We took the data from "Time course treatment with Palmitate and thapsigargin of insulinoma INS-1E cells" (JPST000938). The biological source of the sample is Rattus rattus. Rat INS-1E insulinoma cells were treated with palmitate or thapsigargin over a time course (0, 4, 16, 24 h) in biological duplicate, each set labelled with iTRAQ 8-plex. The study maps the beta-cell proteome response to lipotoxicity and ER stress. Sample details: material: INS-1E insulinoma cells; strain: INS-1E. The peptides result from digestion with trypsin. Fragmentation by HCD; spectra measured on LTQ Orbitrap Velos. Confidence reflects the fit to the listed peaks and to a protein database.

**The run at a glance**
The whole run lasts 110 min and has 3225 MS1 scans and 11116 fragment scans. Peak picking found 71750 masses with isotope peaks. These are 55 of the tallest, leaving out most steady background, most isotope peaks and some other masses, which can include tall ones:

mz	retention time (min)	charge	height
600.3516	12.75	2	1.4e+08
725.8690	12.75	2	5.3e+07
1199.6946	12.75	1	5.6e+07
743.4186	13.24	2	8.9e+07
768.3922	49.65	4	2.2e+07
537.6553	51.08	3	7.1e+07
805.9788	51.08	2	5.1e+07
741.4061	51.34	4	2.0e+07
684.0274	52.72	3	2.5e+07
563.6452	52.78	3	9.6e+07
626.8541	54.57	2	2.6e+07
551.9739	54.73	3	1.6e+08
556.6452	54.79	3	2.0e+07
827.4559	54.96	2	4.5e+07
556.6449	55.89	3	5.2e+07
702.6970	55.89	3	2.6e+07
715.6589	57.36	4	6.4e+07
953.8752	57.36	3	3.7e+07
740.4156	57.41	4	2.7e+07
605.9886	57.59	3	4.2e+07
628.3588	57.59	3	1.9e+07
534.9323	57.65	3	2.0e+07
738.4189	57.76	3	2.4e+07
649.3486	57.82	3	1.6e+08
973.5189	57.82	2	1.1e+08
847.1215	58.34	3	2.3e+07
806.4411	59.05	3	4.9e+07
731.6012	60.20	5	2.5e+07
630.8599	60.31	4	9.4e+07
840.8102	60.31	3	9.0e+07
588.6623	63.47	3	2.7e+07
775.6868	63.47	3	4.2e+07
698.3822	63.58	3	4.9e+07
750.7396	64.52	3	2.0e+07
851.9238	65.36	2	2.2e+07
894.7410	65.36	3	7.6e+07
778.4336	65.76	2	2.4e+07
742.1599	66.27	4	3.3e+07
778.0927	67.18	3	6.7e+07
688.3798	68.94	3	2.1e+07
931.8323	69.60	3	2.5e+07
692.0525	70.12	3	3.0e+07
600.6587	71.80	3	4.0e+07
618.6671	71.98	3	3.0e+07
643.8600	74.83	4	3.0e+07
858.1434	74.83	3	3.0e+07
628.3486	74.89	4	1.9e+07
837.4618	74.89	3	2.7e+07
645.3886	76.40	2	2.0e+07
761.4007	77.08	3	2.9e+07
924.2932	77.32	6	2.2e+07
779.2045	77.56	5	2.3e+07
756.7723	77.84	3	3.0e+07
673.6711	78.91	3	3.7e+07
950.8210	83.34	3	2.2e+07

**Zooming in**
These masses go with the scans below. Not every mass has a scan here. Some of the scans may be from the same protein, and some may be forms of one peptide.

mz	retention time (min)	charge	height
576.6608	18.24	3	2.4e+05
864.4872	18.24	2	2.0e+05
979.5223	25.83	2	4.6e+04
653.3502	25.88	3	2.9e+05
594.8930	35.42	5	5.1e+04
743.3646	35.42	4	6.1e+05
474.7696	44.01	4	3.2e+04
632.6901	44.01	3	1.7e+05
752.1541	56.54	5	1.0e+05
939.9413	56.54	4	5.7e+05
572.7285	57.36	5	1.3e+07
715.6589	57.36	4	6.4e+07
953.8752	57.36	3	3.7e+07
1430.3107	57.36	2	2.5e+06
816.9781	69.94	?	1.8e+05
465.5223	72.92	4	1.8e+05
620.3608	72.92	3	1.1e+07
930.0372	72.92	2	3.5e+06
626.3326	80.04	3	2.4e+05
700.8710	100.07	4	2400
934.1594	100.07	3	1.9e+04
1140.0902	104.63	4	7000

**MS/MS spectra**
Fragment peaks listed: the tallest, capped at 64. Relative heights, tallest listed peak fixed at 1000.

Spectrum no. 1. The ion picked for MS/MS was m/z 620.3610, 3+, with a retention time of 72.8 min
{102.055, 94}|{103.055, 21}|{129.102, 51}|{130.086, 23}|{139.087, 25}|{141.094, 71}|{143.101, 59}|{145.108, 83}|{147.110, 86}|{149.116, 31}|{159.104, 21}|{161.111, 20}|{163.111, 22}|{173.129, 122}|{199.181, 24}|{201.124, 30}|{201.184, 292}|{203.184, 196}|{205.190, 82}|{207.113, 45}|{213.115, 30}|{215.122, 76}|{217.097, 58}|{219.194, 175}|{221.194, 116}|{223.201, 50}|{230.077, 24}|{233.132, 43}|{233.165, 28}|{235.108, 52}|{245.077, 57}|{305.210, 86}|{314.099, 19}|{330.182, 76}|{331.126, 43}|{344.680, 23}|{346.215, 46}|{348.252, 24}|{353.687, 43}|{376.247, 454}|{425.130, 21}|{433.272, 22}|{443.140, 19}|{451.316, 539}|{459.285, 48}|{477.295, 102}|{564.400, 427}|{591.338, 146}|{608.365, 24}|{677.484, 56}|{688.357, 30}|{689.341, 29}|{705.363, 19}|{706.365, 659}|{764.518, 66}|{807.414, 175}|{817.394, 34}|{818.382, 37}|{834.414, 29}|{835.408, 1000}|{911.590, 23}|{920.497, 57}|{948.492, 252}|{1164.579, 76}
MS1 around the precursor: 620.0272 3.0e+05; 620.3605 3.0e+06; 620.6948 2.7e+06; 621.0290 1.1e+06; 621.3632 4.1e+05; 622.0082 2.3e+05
Putative peptide: [iTRAQ8plex]-ATNDEIFSILK[iTRAQ8plex] - 0.99
Source protein: Nuclear cap-binding protein subunit 1 (Ncbp1, Q56A27, Rattus norvegicus)
What each peak is:
{102.055, 94} = imm(E)|{103.055, 21} = none|{129.102, 51} = none|{130.086, 23} = none|{139.087, 25} = none|{141.094, 71} = none|{143.101, 59} = none|{145.108, 83} = none|{147.110, 86} = none|{149.116, 31} = none|{159.104, 21} = none|{161.111, 20} = none|{163.111, 22} = none|{173.129, 122} = internal SI-28|{199.181, 24} = none|{201.124, 30} = internal SI|{201.184, 292} = none|{203.184, 196} = none|{205.190, 82} = none|{207.113, 45} = internal FS-28|{213.115, 30} = none|{215.122, 76} = none|{217.097, 58} = internal FS-18|{219.194, 175} = none|{221.194, 116} = none|{223.201, 50} = none|{230.077, 24} = internal ND|{233.132, 43} = none|{233.165, 28} = none|{235.108, 52} = internal FS|{245.077, 57} = internal DE|{305.210, 86} = whole tag|{314.099, 19} = none|{330.182, 76} = none|{331.126, 43} = internal TND|{344.680, 23} = none|{346.215, 46} = none|{348.252, 24} = a1|{353.687, 43} = none|{376.247, 454} = b1|{425.130, 21} = none|{433.272, 22} = none|{443.140, 19} = none|{451.316, 539} = y1|{459.285, 48} = b2-18|{477.295, 102} = b2|{564.400, 427} = y2|{591.338, 146} = b3|{608.365, 24} = none|{677.484, 56} = y3|{688.357, 30} = b4-18|{689.341, 29} = b4-17|{705.363, 19} = none|{706.365, 659} = b4|{764.518, 66} = y4|{807.414, 175} = a5|{817.394, 34} = b5-18|{818.382, 37} = b5-17|{834.414, 29} = none|{835.408, 1000} = b5|{911.590, 23} = y5|{920.497, 57} = a6|{948.492, 252} = b6|{1164.579, 76} = b8-18

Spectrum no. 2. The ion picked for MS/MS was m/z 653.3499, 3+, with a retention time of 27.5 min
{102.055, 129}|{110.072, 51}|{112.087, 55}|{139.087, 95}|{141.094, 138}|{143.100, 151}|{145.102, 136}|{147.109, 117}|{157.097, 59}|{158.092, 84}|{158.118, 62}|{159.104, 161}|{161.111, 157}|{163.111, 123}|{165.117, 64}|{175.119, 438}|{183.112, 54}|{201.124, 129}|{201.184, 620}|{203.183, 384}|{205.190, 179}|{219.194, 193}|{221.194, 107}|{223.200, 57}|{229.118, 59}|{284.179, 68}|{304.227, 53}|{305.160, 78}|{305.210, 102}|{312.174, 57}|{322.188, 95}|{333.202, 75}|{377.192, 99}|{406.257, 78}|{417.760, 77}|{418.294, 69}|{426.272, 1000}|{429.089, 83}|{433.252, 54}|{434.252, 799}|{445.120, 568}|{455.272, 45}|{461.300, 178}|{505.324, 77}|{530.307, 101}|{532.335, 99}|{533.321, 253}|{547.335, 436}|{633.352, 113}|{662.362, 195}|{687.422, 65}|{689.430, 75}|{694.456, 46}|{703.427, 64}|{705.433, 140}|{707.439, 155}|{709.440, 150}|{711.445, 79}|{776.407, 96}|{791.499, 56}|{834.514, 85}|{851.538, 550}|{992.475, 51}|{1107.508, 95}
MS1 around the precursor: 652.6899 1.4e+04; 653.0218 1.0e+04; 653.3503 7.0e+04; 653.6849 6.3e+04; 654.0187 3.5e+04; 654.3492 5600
Putative peptide: [iTRAQ8plex]-EVENSEDPK[iTRAQ8plex]FR - 0.99
Source protein: Vinculin (Vcl, P85972, Rattus norvegicus)
What each peak is:
{102.055, 129} = imm(E)|{110.072, 51} = none|{112.087, 55} = imm(R-17)|{139.087, 95} = none|{141.094, 138} = none|{143.100, 151} = none|{145.102, 136} = none|{147.109, 117} = none|{157.097, 59} = none|{158.092, 84} = y1-17|{158.118, 62} = none|{159.104, 161} = none|{161.111, 157} = none|{163.111, 123} = none|{165.117, 64} = none|{175.119, 438} = y1|{183.112, 54} = none|{201.124, 129} = none|{201.184, 620} = none|{203.183, 384} = none|{205.190, 179} = none|{219.194, 193} = none|{221.194, 107} = none|{223.200, 57} = none|{229.118, 59} = none|{284.179, 68} = none|{304.227, 53} = none|{305.160, 78} = y2-17|{305.210, 102} = whole tag|{312.174, 57} = none|{322.188, 95} = y2|{333.202, 75} = none|{377.192, 99} = none|{406.257, 78} = a1|{417.760, 77} = y4-17^2+|{418.294, 69} = none|{426.272, 1000} = y4^2+|{429.089, 83} = none|{433.252, 54} = none|{434.252, 799} = b1|{445.120, 568} = none|{455.272, 45} = none|{461.300, 178} = none|{505.324, 77} = a2|{530.307, 101} = none|{532.335, 99} = none|{533.321, 253} = b2|{547.335, 436} = none|{633.352, 113} = none|{662.362, 195} = b3|{687.422, 65} = none|{689.430, 75} = none|{694.456, 46} = none|{703.427, 64} = none|{705.433, 140} = none|{707.439, 155} = none|{709.440, 150} = none|{711.445, 79} = none|{776.407, 96} = b4|{791.499, 56} = none|{834.514, 85} = y4-17|{851.538, 550} = y4|{992.475, 51} = b6|{1107.508, 95} = b7

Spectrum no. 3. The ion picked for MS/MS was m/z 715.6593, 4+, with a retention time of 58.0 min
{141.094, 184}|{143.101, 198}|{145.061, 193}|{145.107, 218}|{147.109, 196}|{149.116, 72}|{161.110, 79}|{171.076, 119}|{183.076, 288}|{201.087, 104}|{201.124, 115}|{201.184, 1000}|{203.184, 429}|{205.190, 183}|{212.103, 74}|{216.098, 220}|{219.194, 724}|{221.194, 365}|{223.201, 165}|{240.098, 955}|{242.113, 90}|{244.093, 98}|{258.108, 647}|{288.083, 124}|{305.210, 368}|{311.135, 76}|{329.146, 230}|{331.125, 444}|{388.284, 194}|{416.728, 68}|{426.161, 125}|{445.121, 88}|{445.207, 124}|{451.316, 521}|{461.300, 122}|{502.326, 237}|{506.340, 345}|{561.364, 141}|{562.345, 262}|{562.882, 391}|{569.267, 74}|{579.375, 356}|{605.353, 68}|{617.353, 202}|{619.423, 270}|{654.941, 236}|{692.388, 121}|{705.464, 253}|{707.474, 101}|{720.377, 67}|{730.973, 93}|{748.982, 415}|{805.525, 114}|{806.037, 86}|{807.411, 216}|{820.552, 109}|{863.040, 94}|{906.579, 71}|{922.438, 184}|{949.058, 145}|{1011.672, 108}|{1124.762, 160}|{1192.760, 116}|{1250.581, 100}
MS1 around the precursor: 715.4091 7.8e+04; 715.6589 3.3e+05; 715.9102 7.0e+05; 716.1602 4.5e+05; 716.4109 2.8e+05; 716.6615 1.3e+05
Putative peptide: [Acetyl]-ASGADSK[iTRAQ8plex]GDDLSTAILK[iTRAQ8plex]QK[iTRAQ8plex] - 0.99
Source protein: Transitional endoplasmic reticulum ATPase (Vcp, P46462, Rattus norvegicus)
What each peak is:
{141.094, 184} = none|{143.101, 198} = none|{145.061, 193} = internal SG|{145.107, 218} = none|{147.109, 196} = none|{149.116, 72} = none|{161.110, 79} = none|{171.076, 119} = none|{183.076, 288} = b2-18|{201.087, 104} = b2|{201.124, 115} = internal LS|{201.184, 1000} = none|{203.184, 429} = none|{205.190, 183} = none|{212.103, 74} = none|{216.098, 220} = internal SGA|{219.194, 724} = none|{221.194, 365} = none|{223.201, 165} = none|{240.098, 955} = b3-18|{242.113, 90} = none|{244.093, 98} = internal GAD|{258.108, 647} = b3|{288.083, 124} = internal GDD|{305.210, 368} = whole tag|{311.135, 76} = b4-18|{329.146, 230} = b4|{331.125, 444} = internal SGAD|{388.284, 194} = none|{416.728, 68} = none|{426.161, 125} = b5-18|{445.121, 88} = none|{445.207, 124} = none|{451.316, 521} = y1|{461.300, 122} = none|{502.326, 237} = none|{506.340, 345} = y3^2+|{561.364, 141} = y2-18|{562.345, 262} = y2-17|{562.882, 391} = y4^2+|{569.267, 74} = none|{579.375, 356} = y2|{605.353, 68} = internal K[iTRAQ8plex]GD|{617.353, 202} = none|{619.423, 270} = y5^2+|{654.941, 236} = y6^2+|{692.388, 121} = internal DSK[iTRAQ8plex]G|{705.464, 253} = y7^2+|{707.474, 101} = none|{720.377, 67} = internal K[iTRAQ8plex]GDD|{730.973, 93} = none|{748.982, 415} = y8^2+|{805.525, 114} = y9^2+|{806.037, 86} = y9^2+ iso1|{807.411, 216} = none|{820.552, 109} = none|{863.040, 94} = y10^2+|{906.579, 71} = none|{922.438, 184} = none|{949.058, 145} = y12^2+|{1011.672, 108} = y3|{1124.762, 160} = y4|{1192.760, 116} = none|{1250.581, 100} = b10

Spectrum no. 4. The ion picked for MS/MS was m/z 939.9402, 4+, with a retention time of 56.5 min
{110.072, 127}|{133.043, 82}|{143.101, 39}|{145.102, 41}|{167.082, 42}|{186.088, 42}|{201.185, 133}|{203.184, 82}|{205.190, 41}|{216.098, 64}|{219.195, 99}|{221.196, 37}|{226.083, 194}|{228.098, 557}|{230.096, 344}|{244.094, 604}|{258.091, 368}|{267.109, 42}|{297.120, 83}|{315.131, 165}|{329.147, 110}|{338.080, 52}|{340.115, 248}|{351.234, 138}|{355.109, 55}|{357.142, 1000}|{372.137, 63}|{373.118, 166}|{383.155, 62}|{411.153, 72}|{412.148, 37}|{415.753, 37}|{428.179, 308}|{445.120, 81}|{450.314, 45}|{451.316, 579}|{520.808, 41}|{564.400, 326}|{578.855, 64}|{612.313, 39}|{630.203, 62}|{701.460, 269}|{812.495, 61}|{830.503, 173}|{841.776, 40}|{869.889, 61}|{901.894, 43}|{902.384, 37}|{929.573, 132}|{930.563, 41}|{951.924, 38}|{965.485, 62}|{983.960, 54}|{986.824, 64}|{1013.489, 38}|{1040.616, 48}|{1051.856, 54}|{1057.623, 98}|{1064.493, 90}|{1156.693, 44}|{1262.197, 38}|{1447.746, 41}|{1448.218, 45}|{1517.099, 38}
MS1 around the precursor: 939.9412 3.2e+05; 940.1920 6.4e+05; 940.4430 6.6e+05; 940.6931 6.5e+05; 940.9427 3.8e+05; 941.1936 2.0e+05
Putative peptide: [Acetyl]-ANEANPC[Carbamidomethyl]PC[Carbamidomethyl]DIGHRLDYGGM[Oxidation]GQEVQVEHIK[iTRAQ8plex] - 0.90
Source protein: Carboxymethylenebutenolidase homolog (Cmbl, Q7TP52, Rattus norvegicus)
What each peak is:
{110.072, 127} = imm(H)|{133.043, 82} = imm(C(cam))|{143.101, 39} = none|{145.102, 41} = none|{167.082, 42} = none|{186.088, 42} = internal AN|{201.185, 133} = none|{203.184, 82} = none|{205.190, 41} = none|{216.098, 64} = internal NE-28|{219.195, 99} = none|{221.196, 37} = none|{226.083, 194} = internal NE-18|{228.098, 557} = b2|{230.096, 344} = internal PC[Carbamidomethyl]-28|{244.094, 604} = internal NE|{258.091, 368} = internal PC[Carbamidomethyl]|{267.109, 42} = internal EH|{297.120, 83} = internal NEA-18|{315.131, 165} = internal NEA|{329.147, 110} = a3|{338.080, 52} = none|{340.115, 248} = b3-17|{351.234, 138} = y3^2+|{355.109, 55} = none|{357.142, 1000} = b3|{372.137, 63} = internal NPC[Carbamidomethyl]|{373.118, 166} = internal PC[Carbamidomethyl]D|{383.155, 62} = none|{411.153, 72} = b4-17|{412.148, 37} = none|{415.753, 37} = y4^2+|{428.179, 308} = b4|{445.120, 81} = none|{450.314, 45} = none|{451.316, 579} = y1|{520.808, 41} = y6-17^2+|{564.400, 326} = y2|{578.855, 64} = y7^2+|{612.313, 39} = none|{630.203, 62} = internal PC[Carbamidomethyl]PC[Carbamidomethyl]D|{701.460, 269} = y3|{812.495, 61} = y4-18|{830.503, 173} = y4|{841.776, 40} = none|{869.889, 61} = none|{901.894, 43} = none|{902.384, 37} = none|{929.573, 132} = y5|{930.563, 41} = y5 iso1|{951.924, 38} = none|{965.485, 62} = none|{983.960, 54} = none|{986.824, 64} = y23^3+|{1013.489, 38} = none|{1040.616, 48} = y6-17|{1051.856, 54} = none|{1057.623, 98} = y6|{1064.493, 90} = none|{1156.693, 44} = y7|{1262.197, 38} = none|{1447.746, 41} = none|{1448.218, 45} = none|{1517.099, 38} = none

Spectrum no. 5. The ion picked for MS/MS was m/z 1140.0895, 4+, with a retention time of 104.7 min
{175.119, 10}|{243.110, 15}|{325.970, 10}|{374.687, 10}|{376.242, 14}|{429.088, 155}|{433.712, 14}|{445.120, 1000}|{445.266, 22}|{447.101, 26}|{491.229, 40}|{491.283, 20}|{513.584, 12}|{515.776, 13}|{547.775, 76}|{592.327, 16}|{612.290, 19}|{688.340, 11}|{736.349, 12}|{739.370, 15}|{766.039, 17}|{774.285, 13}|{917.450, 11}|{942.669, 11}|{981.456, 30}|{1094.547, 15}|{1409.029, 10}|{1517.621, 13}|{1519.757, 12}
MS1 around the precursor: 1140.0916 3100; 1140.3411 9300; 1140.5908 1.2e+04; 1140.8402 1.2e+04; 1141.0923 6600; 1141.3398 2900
Putative peptide: [iTRAQ8plex]-ADTM[Oxidation]QNIESTIVELGSIFQQLAHM[Oxidation]VK[iTRAQ8plex]EQEETIQR - 0.60
Source protein: Syntaxin-5 (Stx5, Q08851, Rattus norvegicus), if the peptide is right
What each peak is:
{175.119, 10} = y1|{243.110, 15} = none|{325.970, 10} = none|{374.687, 10} = none|{376.242, 14} = b1|{429.088, 155} = none|{433.712, 14} = none|{445.120, 1000} = none|{445.266, 22} = none|{447.101, 26} = none|{491.229, 40} = none|{491.283, 20} = b2|{513.584, 12} = none|{515.776, 13} = none|{547.775, 76} = none|{592.327, 16} = b3|{612.290, 19} = none|{688.340, 11} = none|{736.349, 12} = none|{739.370, 15} = b4|{766.039, 17} = none|{774.285, 13} = none|{917.450, 11} = none|{942.669, 11} = none|{981.456, 30} = b6|{1094.547, 15} = b7|{1409.029, 10} = none|{1517.621, 13} = none|{1519.757, 12} = none

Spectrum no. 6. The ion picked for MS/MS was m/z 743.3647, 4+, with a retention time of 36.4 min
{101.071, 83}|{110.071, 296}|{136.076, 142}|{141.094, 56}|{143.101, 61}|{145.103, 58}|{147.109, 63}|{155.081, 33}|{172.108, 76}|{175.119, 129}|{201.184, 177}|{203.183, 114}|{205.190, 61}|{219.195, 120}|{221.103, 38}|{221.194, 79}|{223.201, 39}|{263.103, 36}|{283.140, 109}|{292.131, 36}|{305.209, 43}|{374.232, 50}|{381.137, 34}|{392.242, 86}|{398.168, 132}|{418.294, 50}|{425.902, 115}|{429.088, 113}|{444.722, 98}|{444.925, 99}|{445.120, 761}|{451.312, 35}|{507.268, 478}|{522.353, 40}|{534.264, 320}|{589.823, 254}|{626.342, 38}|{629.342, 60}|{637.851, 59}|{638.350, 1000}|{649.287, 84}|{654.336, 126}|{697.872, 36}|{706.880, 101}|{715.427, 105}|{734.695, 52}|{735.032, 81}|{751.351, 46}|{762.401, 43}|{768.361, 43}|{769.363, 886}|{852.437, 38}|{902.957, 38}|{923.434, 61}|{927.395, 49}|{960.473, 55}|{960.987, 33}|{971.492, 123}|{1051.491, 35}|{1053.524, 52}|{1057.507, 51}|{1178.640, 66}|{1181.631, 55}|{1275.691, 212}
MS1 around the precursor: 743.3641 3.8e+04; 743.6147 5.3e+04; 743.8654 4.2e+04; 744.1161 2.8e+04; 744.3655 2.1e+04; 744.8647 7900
Putative peptide: [iTRAQ8plex]-SDFDPGQDTYQHPPK[iTRAQ8plex]DSSGQR - 0.99
Source protein: Aconitate hydratase, mitochondrial (Aco2, Q9ER34, Rattus norvegicus)
What each peak is:
{101.071, 83} = imm(Q)|{110.071, 296} = imm(H)|{136.076, 142} = imm(Y)|{141.094, 56} = none|{143.101, 61} = none|{145.103, 58} = none|{147.109, 63} = none|{155.081, 33} = internal PG|{172.108, 76} = none|{175.119, 129} = y1|{201.184, 177} = none|{203.183, 114} = none|{205.190, 61} = none|{219.195, 120} = none|{221.103, 38} = none|{221.194, 79} = none|{223.201, 39} = none|{263.103, 36} = internal DF|{283.140, 109} = internal PGQ|{292.131, 36} = internal YQ|{305.209, 43} = whole tag|{374.232, 50} = none|{381.137, 34} = none|{392.242, 86} = b1|{398.168, 132} = internal DPGQ|{418.294, 50} = none|{425.902, 115} = y9^3+|{429.088, 113} = none|{444.722, 98} = none|{444.925, 99} = none|{445.120, 761} = none|{451.312, 35} = none|{507.268, 478} = b2|{522.353, 40} = none|{534.264, 320} = y5|{589.823, 254} = y8^2+|{626.342, 38} = a3|{629.342, 60} = y9-18^2+|{637.851, 59} = none|{638.350, 1000} = y9^2+|{649.287, 84} = y6|{654.336, 126} = b3|{697.872, 36} = y10-18^2+|{706.880, 101} = y10^2+|{715.427, 105} = none|{734.695, 52} = y17^3+|{735.032, 81} = y17^3+ iso1|{751.351, 46} = b4-18|{762.401, 43} = y11-17^2+|{768.361, 43} = none|{769.363, 886} = b4|{852.437, 38} = y12^2+|{902.957, 38} = y13^2+|{923.434, 61} = b6|{927.395, 49} = none|{960.473, 55} = y14^2+|{960.987, 33} = y14^2+ iso1|{971.492, 123} = none|{1051.491, 35} = b7|{1053.524, 52} = none|{1057.507, 51} = none|{1178.640, 66} = y8|{1181.631, 55} = none|{1275.691, 212} = y9

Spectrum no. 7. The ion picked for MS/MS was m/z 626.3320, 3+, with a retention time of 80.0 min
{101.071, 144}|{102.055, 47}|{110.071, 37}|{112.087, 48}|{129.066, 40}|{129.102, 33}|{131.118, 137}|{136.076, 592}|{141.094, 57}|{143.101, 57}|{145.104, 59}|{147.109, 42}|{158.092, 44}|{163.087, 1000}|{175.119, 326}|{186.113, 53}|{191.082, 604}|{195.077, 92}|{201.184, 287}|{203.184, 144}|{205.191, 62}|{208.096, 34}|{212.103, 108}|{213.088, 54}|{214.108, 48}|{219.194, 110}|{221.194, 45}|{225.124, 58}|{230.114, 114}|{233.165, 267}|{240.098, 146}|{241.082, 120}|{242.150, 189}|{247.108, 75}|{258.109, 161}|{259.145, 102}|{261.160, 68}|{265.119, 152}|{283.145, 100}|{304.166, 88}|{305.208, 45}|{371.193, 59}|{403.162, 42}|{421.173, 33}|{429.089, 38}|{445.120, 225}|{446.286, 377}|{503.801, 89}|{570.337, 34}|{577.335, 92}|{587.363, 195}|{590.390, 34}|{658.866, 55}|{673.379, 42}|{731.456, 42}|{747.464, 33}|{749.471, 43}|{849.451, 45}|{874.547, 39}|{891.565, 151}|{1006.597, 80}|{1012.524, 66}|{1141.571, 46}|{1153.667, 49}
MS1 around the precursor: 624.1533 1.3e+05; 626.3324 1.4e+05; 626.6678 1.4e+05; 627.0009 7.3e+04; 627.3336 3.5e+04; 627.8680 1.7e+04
Putative peptide: unidentified

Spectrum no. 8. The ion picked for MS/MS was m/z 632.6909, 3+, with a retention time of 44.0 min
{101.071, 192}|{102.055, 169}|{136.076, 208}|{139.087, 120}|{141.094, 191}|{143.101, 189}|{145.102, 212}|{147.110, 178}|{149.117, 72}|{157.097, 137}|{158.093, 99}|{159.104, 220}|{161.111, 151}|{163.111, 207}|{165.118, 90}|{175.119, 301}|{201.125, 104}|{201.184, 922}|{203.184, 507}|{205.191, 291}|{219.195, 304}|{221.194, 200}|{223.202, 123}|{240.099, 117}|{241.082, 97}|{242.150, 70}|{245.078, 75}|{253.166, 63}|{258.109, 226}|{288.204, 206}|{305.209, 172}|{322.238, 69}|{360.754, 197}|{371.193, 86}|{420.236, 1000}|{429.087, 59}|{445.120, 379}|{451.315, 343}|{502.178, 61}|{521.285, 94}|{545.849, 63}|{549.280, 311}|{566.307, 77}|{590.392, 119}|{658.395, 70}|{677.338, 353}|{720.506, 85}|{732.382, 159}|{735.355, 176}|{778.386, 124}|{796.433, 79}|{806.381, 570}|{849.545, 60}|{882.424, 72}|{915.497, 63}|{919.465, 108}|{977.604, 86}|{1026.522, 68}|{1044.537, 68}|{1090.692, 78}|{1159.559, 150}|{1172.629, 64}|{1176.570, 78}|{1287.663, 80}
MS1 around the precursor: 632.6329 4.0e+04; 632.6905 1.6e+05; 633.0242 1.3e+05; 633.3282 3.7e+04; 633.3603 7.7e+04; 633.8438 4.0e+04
Putative peptide: [iTRAQ8plex]-DEQELQEIRK[iTRAQ8plex] - 0.99
Source protein: Dual serine/threonine and tyrosine protein kinase (Dstyk, Q6XUX2, Rattus norvegicus)
What each peak is:
{101.071, 192} = imm(Q)|{102.055, 169} = imm(E)|{136.076, 208} = none|{139.087, 120} = none|{141.094, 191} = none|{143.101, 189} = none|{145.102, 212} = none|{147.110, 178} = none|{149.117, 72} = none|{157.097, 137} = none|{158.093, 99} = none|{159.104, 220} = none|{161.111, 151} = none|{163.111, 207} = none|{165.118, 90} = none|{175.119, 301} = none|{201.125, 104} = none|{201.184, 922} = none|{203.184, 507} = none|{205.191, 291} = none|{219.195, 304} = none|{221.194, 200} = none|{223.202, 123} = none|{240.099, 117} = none|{241.082, 97} = none|{242.150, 70} = none|{245.078, 75} = none|{253.166, 63} = none|{258.109, 226} = none|{288.204, 206} = none|{305.209, 172} = whole tag|{322.238, 69} = none|{360.754, 197} = y3^2+|{371.193, 86} = internal QEL|{420.236, 1000} = b1|{429.087, 59} = none|{445.120, 379} = none|{451.315, 343} = y1|{502.178, 61} = none|{521.285, 94} = a2|{545.849, 63} = y6^2+|{549.280, 311} = b2|{566.307, 77} = none|{590.392, 119} = y2-17|{658.395, 70} = none|{677.338, 353} = b3|{720.506, 85} = y3|{732.382, 159} = none|{735.355, 176} = none|{778.386, 124} = a4|{796.433, 79} = none|{806.381, 570} = b4|{849.545, 60} = y4|{882.424, 72} = none|{915.497, 63} = none|{919.465, 108} = b5|{977.604, 86} = y5|{1026.522, 68} = none|{1044.537, 68} = none|{1090.692, 78} = y6|{1159.559, 150} = none|{1172.629, 64} = none|{1176.570, 78} = b7|{1287.663, 80} = none

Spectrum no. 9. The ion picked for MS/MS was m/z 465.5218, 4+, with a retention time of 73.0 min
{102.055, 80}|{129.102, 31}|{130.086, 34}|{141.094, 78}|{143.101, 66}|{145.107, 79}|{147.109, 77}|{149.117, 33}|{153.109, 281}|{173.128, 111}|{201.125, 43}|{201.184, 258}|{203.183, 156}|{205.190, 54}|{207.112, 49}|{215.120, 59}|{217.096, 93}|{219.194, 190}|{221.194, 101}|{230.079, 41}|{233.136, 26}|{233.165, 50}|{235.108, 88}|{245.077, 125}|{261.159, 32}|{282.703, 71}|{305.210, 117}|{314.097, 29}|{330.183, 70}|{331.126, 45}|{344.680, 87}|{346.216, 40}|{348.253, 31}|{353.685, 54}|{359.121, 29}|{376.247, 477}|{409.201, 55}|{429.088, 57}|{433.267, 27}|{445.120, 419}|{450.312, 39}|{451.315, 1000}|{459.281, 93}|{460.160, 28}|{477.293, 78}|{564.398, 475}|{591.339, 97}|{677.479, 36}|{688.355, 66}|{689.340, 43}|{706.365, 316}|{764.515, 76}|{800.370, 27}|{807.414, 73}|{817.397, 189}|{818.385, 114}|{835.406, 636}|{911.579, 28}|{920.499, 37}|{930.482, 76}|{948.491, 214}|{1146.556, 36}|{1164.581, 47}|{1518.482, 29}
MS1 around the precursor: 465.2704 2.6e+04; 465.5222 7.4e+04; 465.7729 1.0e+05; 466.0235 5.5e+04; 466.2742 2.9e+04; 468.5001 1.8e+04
Same neutral mass as scan 1, at another charge and at about the same time. The peaks in common include scan 1's b4, b5, b6, y1, y2, y3, y4 and y5.
Putative peptide: [iTRAQ8plex]-ATNDEIFSILK[iTRAQ8plex] - 0.99
Source protein: Nuclear cap-binding protein subunit 1 (Ncbp1, Q56A27, Rattus norvegicus)
What each peak is:
{102.055, 80} = imm(E)|{129.102, 31} = none|{130.086, 34} = none|{141.094, 78} = none|{143.101, 66} = none|{145.107, 79} = none|{147.109, 77} = none|{149.117, 33} = none|{153.109, 281} = none|{173.128, 111} = internal SI-28|{201.125, 43} = internal SI|{201.184, 258} = none|{203.183, 156} = none|{205.190, 54} = none|{207.112, 49} = internal FS-28|{215.120, 59} = none|{217.096, 93} = internal FS-18|{219.194, 190} = none|{221.194, 101} = none|{230.079, 41} = internal ND|{233.136, 26} = none|{233.165, 50} = internal IF-28|{235.108, 88} = internal FS|{245.077, 125} = internal DE|{261.159, 32} = internal IF|{282.703, 71} = y2^2+|{305.210, 117} = whole tag|{314.097, 29} = none|{330.183, 70} = none|{331.126, 45} = internal TND|{344.680, 87} = none|{346.216, 40} = none|{348.253, 31} = a1|{353.685, 54} = none|{359.121, 29} = internal NDE|{376.247, 477} = b1|{409.201, 55} = none|{429.088, 57} = none|{433.267, 27} = none|{445.120, 419} = none|{450.312, 39} = none|{451.315, 1000} = y1|{459.281, 93} = b2-18|{460.160, 28} = internal TNDE|{477.293, 78} = b2|{564.398, 475} = y2|{591.339, 97} = b3|{677.479, 36} = y3|{688.355, 66} = b4-18|{689.340, 43} = b4-17|{706.365, 316} = b4|{764.515, 76} = y4|{800.370, 27} = none|{807.414, 73} = a5|{817.397, 189} = b5-18|{818.385, 114} = b5-17|{835.406, 636} = b5|{911.579, 28} = y5|{920.499, 37} = a6|{930.482, 76} = b6-18|{948.491, 214} = b6|{1146.556, 36} = none|{1164.581, 47} = b8-18|{1518.482, 29} = none

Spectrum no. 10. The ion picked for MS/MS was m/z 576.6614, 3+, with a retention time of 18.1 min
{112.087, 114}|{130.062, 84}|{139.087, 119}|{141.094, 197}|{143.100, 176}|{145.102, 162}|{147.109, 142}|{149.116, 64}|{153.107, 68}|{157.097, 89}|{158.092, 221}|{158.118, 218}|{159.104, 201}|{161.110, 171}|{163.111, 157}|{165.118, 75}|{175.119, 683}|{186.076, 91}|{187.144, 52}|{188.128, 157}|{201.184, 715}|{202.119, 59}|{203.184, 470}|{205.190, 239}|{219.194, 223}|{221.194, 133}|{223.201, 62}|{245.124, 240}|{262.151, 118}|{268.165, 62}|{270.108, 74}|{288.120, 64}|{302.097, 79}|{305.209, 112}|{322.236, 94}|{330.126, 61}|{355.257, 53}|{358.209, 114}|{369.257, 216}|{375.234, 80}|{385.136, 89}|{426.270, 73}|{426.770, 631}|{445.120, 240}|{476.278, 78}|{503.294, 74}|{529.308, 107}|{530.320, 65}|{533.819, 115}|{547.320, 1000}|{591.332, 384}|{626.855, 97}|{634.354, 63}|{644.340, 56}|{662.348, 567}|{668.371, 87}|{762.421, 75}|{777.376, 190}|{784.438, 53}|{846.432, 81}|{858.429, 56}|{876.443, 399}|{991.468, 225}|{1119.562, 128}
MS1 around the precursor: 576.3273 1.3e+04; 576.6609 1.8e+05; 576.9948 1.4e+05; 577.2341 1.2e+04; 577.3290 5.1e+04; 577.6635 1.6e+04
Putative peptide: [iTRAQ8plex]-K[iTRAQ8plex]DVDDATLSR - 0.99
Source protein: Peripherin (Prph, P21807, Rattus norvegicus)
What each peak is:
{112.087, 114} = imm(R-17)|{130.062, 84} = none|{139.087, 119} = none|{141.094, 197} = none|{143.100, 176} = none|{145.102, 162} = none|{147.109, 142} = none|{149.116, 64} = none|{153.107, 68} = none|{157.097, 89} = none|{158.092, 221} = y1-17|{158.118, 218} = none|{159.104, 201} = none|{161.110, 171} = none|{163.111, 157} = none|{165.118, 75} = none|{175.119, 683} = y1|{186.076, 91} = none|{187.144, 52} = none|{188.128, 157} = none|{201.184, 715} = none|{202.119, 59} = none|{203.184, 470} = none|{205.190, 239} = none|{219.194, 223} = none|{221.194, 133} = none|{223.201, 62} = none|{245.124, 240} = y2-17|{262.151, 118} = y2|{268.165, 62} = none|{270.108, 74} = internal DAT-18|{288.120, 64} = internal DAT|{302.097, 79} = internal DDA|{305.209, 112} = whole tag|{322.236, 94} = none|{330.126, 61} = internal DVD|{355.257, 53} = none|{358.209, 114} = y3-17|{369.257, 216} = b1^2+|{375.234, 80} = y3|{385.136, 89} = none|{426.270, 73} = none|{426.770, 631} = b2^2+|{445.120, 240} = none|{476.278, 78} = y4|{503.294, 74} = none|{529.308, 107} = y5-18|{530.320, 65} = y5-18 iso1|{533.819, 115} = b4^2+|{547.320, 1000} = y5|{591.332, 384} = b5^2+|{626.855, 97} = b6^2+|{634.354, 63} = none|{644.340, 56} = y6-18|{662.348, 567} = y6|{668.371, 87} = b7-18^2+|{762.421, 75} = none|{777.376, 190} = y7|{784.438, 53} = none|{846.432, 81} = none|{858.429, 56} = y8-18|{876.443, 399} = y8|{991.468, 225} = y9|{1119.562, 128} = none

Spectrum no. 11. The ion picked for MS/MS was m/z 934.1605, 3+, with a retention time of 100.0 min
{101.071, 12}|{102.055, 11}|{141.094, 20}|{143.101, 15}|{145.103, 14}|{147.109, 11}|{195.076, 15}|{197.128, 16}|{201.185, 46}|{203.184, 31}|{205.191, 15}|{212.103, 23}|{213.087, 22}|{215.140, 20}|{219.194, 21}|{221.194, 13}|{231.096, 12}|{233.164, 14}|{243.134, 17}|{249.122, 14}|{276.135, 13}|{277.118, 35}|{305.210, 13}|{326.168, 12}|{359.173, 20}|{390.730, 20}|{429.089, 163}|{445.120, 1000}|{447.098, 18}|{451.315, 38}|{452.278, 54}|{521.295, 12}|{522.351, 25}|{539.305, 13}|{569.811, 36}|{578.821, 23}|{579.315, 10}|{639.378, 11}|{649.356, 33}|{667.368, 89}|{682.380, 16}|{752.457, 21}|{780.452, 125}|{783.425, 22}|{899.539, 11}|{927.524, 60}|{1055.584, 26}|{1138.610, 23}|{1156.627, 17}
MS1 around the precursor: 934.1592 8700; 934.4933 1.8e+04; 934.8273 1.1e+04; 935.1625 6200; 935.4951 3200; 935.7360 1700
Putative peptide: [iTRAQ8plex]-FSQLFQTLFELETETC[Carbamidomethyl]AK[iTRAQ8plex] - 0.99
Source protein: Splicing factor, arginine/serine-rich 14 (Predicted) (Sugp2, A6KA71, Rattus norvegicus)
What each peak is:
{101.071, 12} = imm(Q)|{102.055, 11} = imm(E)|{141.094, 20} = none|{143.101, 15} = none|{145.103, 14} = none|{147.109, 11} = none|{195.076, 15} = none|{197.128, 16} = none|{201.185, 46} = none|{203.184, 31} = none|{205.191, 15} = none|{212.103, 23} = none|{213.087, 22} = none|{215.140, 20} = none|{219.194, 21} = none|{221.194, 13} = none|{231.096, 12} = none|{233.164, 14} = none|{243.134, 17} = none|{249.122, 14} = none|{276.135, 13} = none|{277.118, 35} = none|{305.210, 13} = whole tag|{326.168, 12} = none|{359.173, 20} = none|{390.730, 20} = none|{429.089, 163} = none|{445.120, 1000} = none|{447.098, 18} = none|{451.315, 38} = y1|{452.278, 54} = b1|{521.295, 12} = b2-18|{522.351, 25} = y2|{539.305, 13} = b2|{569.811, 36} = none|{578.821, 23} = none|{579.315, 10} = none|{639.378, 11} = a3|{649.356, 33} = b3-18|{667.368, 89} = b3|{682.380, 16} = y3|{752.457, 21} = a4|{780.452, 125} = b4|{783.425, 22} = y4|{899.539, 11} = none|{927.524, 60} = b5|{1055.584, 26} = b6|{1138.610, 23} = b7-18|{1156.627, 17} = b7

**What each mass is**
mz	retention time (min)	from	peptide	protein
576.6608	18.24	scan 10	[iTRAQ8plex]-K[iTRAQ8plex]DVDDATLSR	Prph
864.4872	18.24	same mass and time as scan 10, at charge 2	[iTRAQ8plex]-K[iTRAQ8plex]DVDDATLSR	Prph
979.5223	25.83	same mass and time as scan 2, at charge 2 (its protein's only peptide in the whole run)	[iTRAQ8plex]-EVENSEDPK[iTRAQ8plex]FR	Vcl (rests on one peptide)
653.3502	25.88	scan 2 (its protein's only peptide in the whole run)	[iTRAQ8plex]-EVENSEDPK[iTRAQ8plex]FR	Vcl (rests on one peptide)
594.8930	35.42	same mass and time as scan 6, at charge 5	[iTRAQ8plex]-SDFDPGQDTYQHPPK[iTRAQ8plex]DSSGQR	Aco2
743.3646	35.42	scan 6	[iTRAQ8plex]-SDFDPGQDTYQHPPK[iTRAQ8plex]DSSGQR	Aco2
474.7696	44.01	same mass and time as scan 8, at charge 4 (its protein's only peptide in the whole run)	[iTRAQ8plex]-DEQELQEIRK[iTRAQ8plex]	Dstyk (rests on one peptide)
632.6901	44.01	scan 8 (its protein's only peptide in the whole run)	[iTRAQ8plex]-DEQELQEIRK[iTRAQ8plex]	Dstyk (rests on one peptide)
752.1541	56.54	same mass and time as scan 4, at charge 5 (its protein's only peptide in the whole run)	[Acetyl]-ANEANPC[Carbamidomethyl]PC[Carbamidomethyl]DIGHRLDYGGM[Oxidation]GQEVQVEHIK[iTRAQ8plex]	Cmbl (rests on one peptide)
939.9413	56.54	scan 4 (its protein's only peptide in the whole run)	[Acetyl]-ANEANPC[Carbamidomethyl]PC[Carbamidomethyl]DIGHRLDYGGM[Oxidation]GQEVQVEHIK[iTRAQ8plex]	Cmbl (rests on one peptide)
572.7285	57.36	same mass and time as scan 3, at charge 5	[Acetyl]-ASGADSK[iTRAQ8plex]GDDLSTAILK[iTRAQ8plex]QK[iTRAQ8plex]	Vcp
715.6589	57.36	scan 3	[Acetyl]-ASGADSK[iTRAQ8plex]GDDLSTAILK[iTRAQ8plex]QK[iTRAQ8plex]	Vcp
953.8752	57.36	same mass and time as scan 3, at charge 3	[Acetyl]-ASGADSK[iTRAQ8plex]GDDLSTAILK[iTRAQ8plex]QK[iTRAQ8plex]	Vcp
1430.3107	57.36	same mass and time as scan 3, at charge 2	[Acetyl]-ASGADSK[iTRAQ8plex]GDDLSTAILK[iTRAQ8plex]QK[iTRAQ8plex]	Vcp
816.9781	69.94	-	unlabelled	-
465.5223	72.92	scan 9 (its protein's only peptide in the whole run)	[iTRAQ8plex]-ATNDEIFSILK[iTRAQ8plex]	Ncbp1 (rests on one peptide)
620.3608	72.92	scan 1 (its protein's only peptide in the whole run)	[iTRAQ8plex]-ATNDEIFSILK[iTRAQ8plex]	Ncbp1 (rests on one peptide)
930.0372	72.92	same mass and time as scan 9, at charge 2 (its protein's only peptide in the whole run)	[iTRAQ8plex]-ATNDEIFSILK[iTRAQ8plex]	Ncbp1 (rests on one peptide)
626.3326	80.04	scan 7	unlabelled	-
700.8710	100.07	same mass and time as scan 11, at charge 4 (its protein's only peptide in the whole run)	[iTRAQ8plex]-FSQLFQTLFELETETC[Carbamidomethyl]AK[iTRAQ8plex]	Sugp2 (rests on one peptide)
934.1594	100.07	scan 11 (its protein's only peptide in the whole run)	[iTRAQ8plex]-FSQLFQTLFELETETC[Carbamidomethyl]AK[iTRAQ8plex]	Sugp2 (rests on one peptide)
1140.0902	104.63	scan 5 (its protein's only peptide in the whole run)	[iTRAQ8plex]-ADTM[Oxidation]QNIESTIVELGSIFQQLAHM[Oxidation]VK[iTRAQ8plex]EQEETIQR (uncertain)	Stx5, if the peptide is right (rests on one peptide)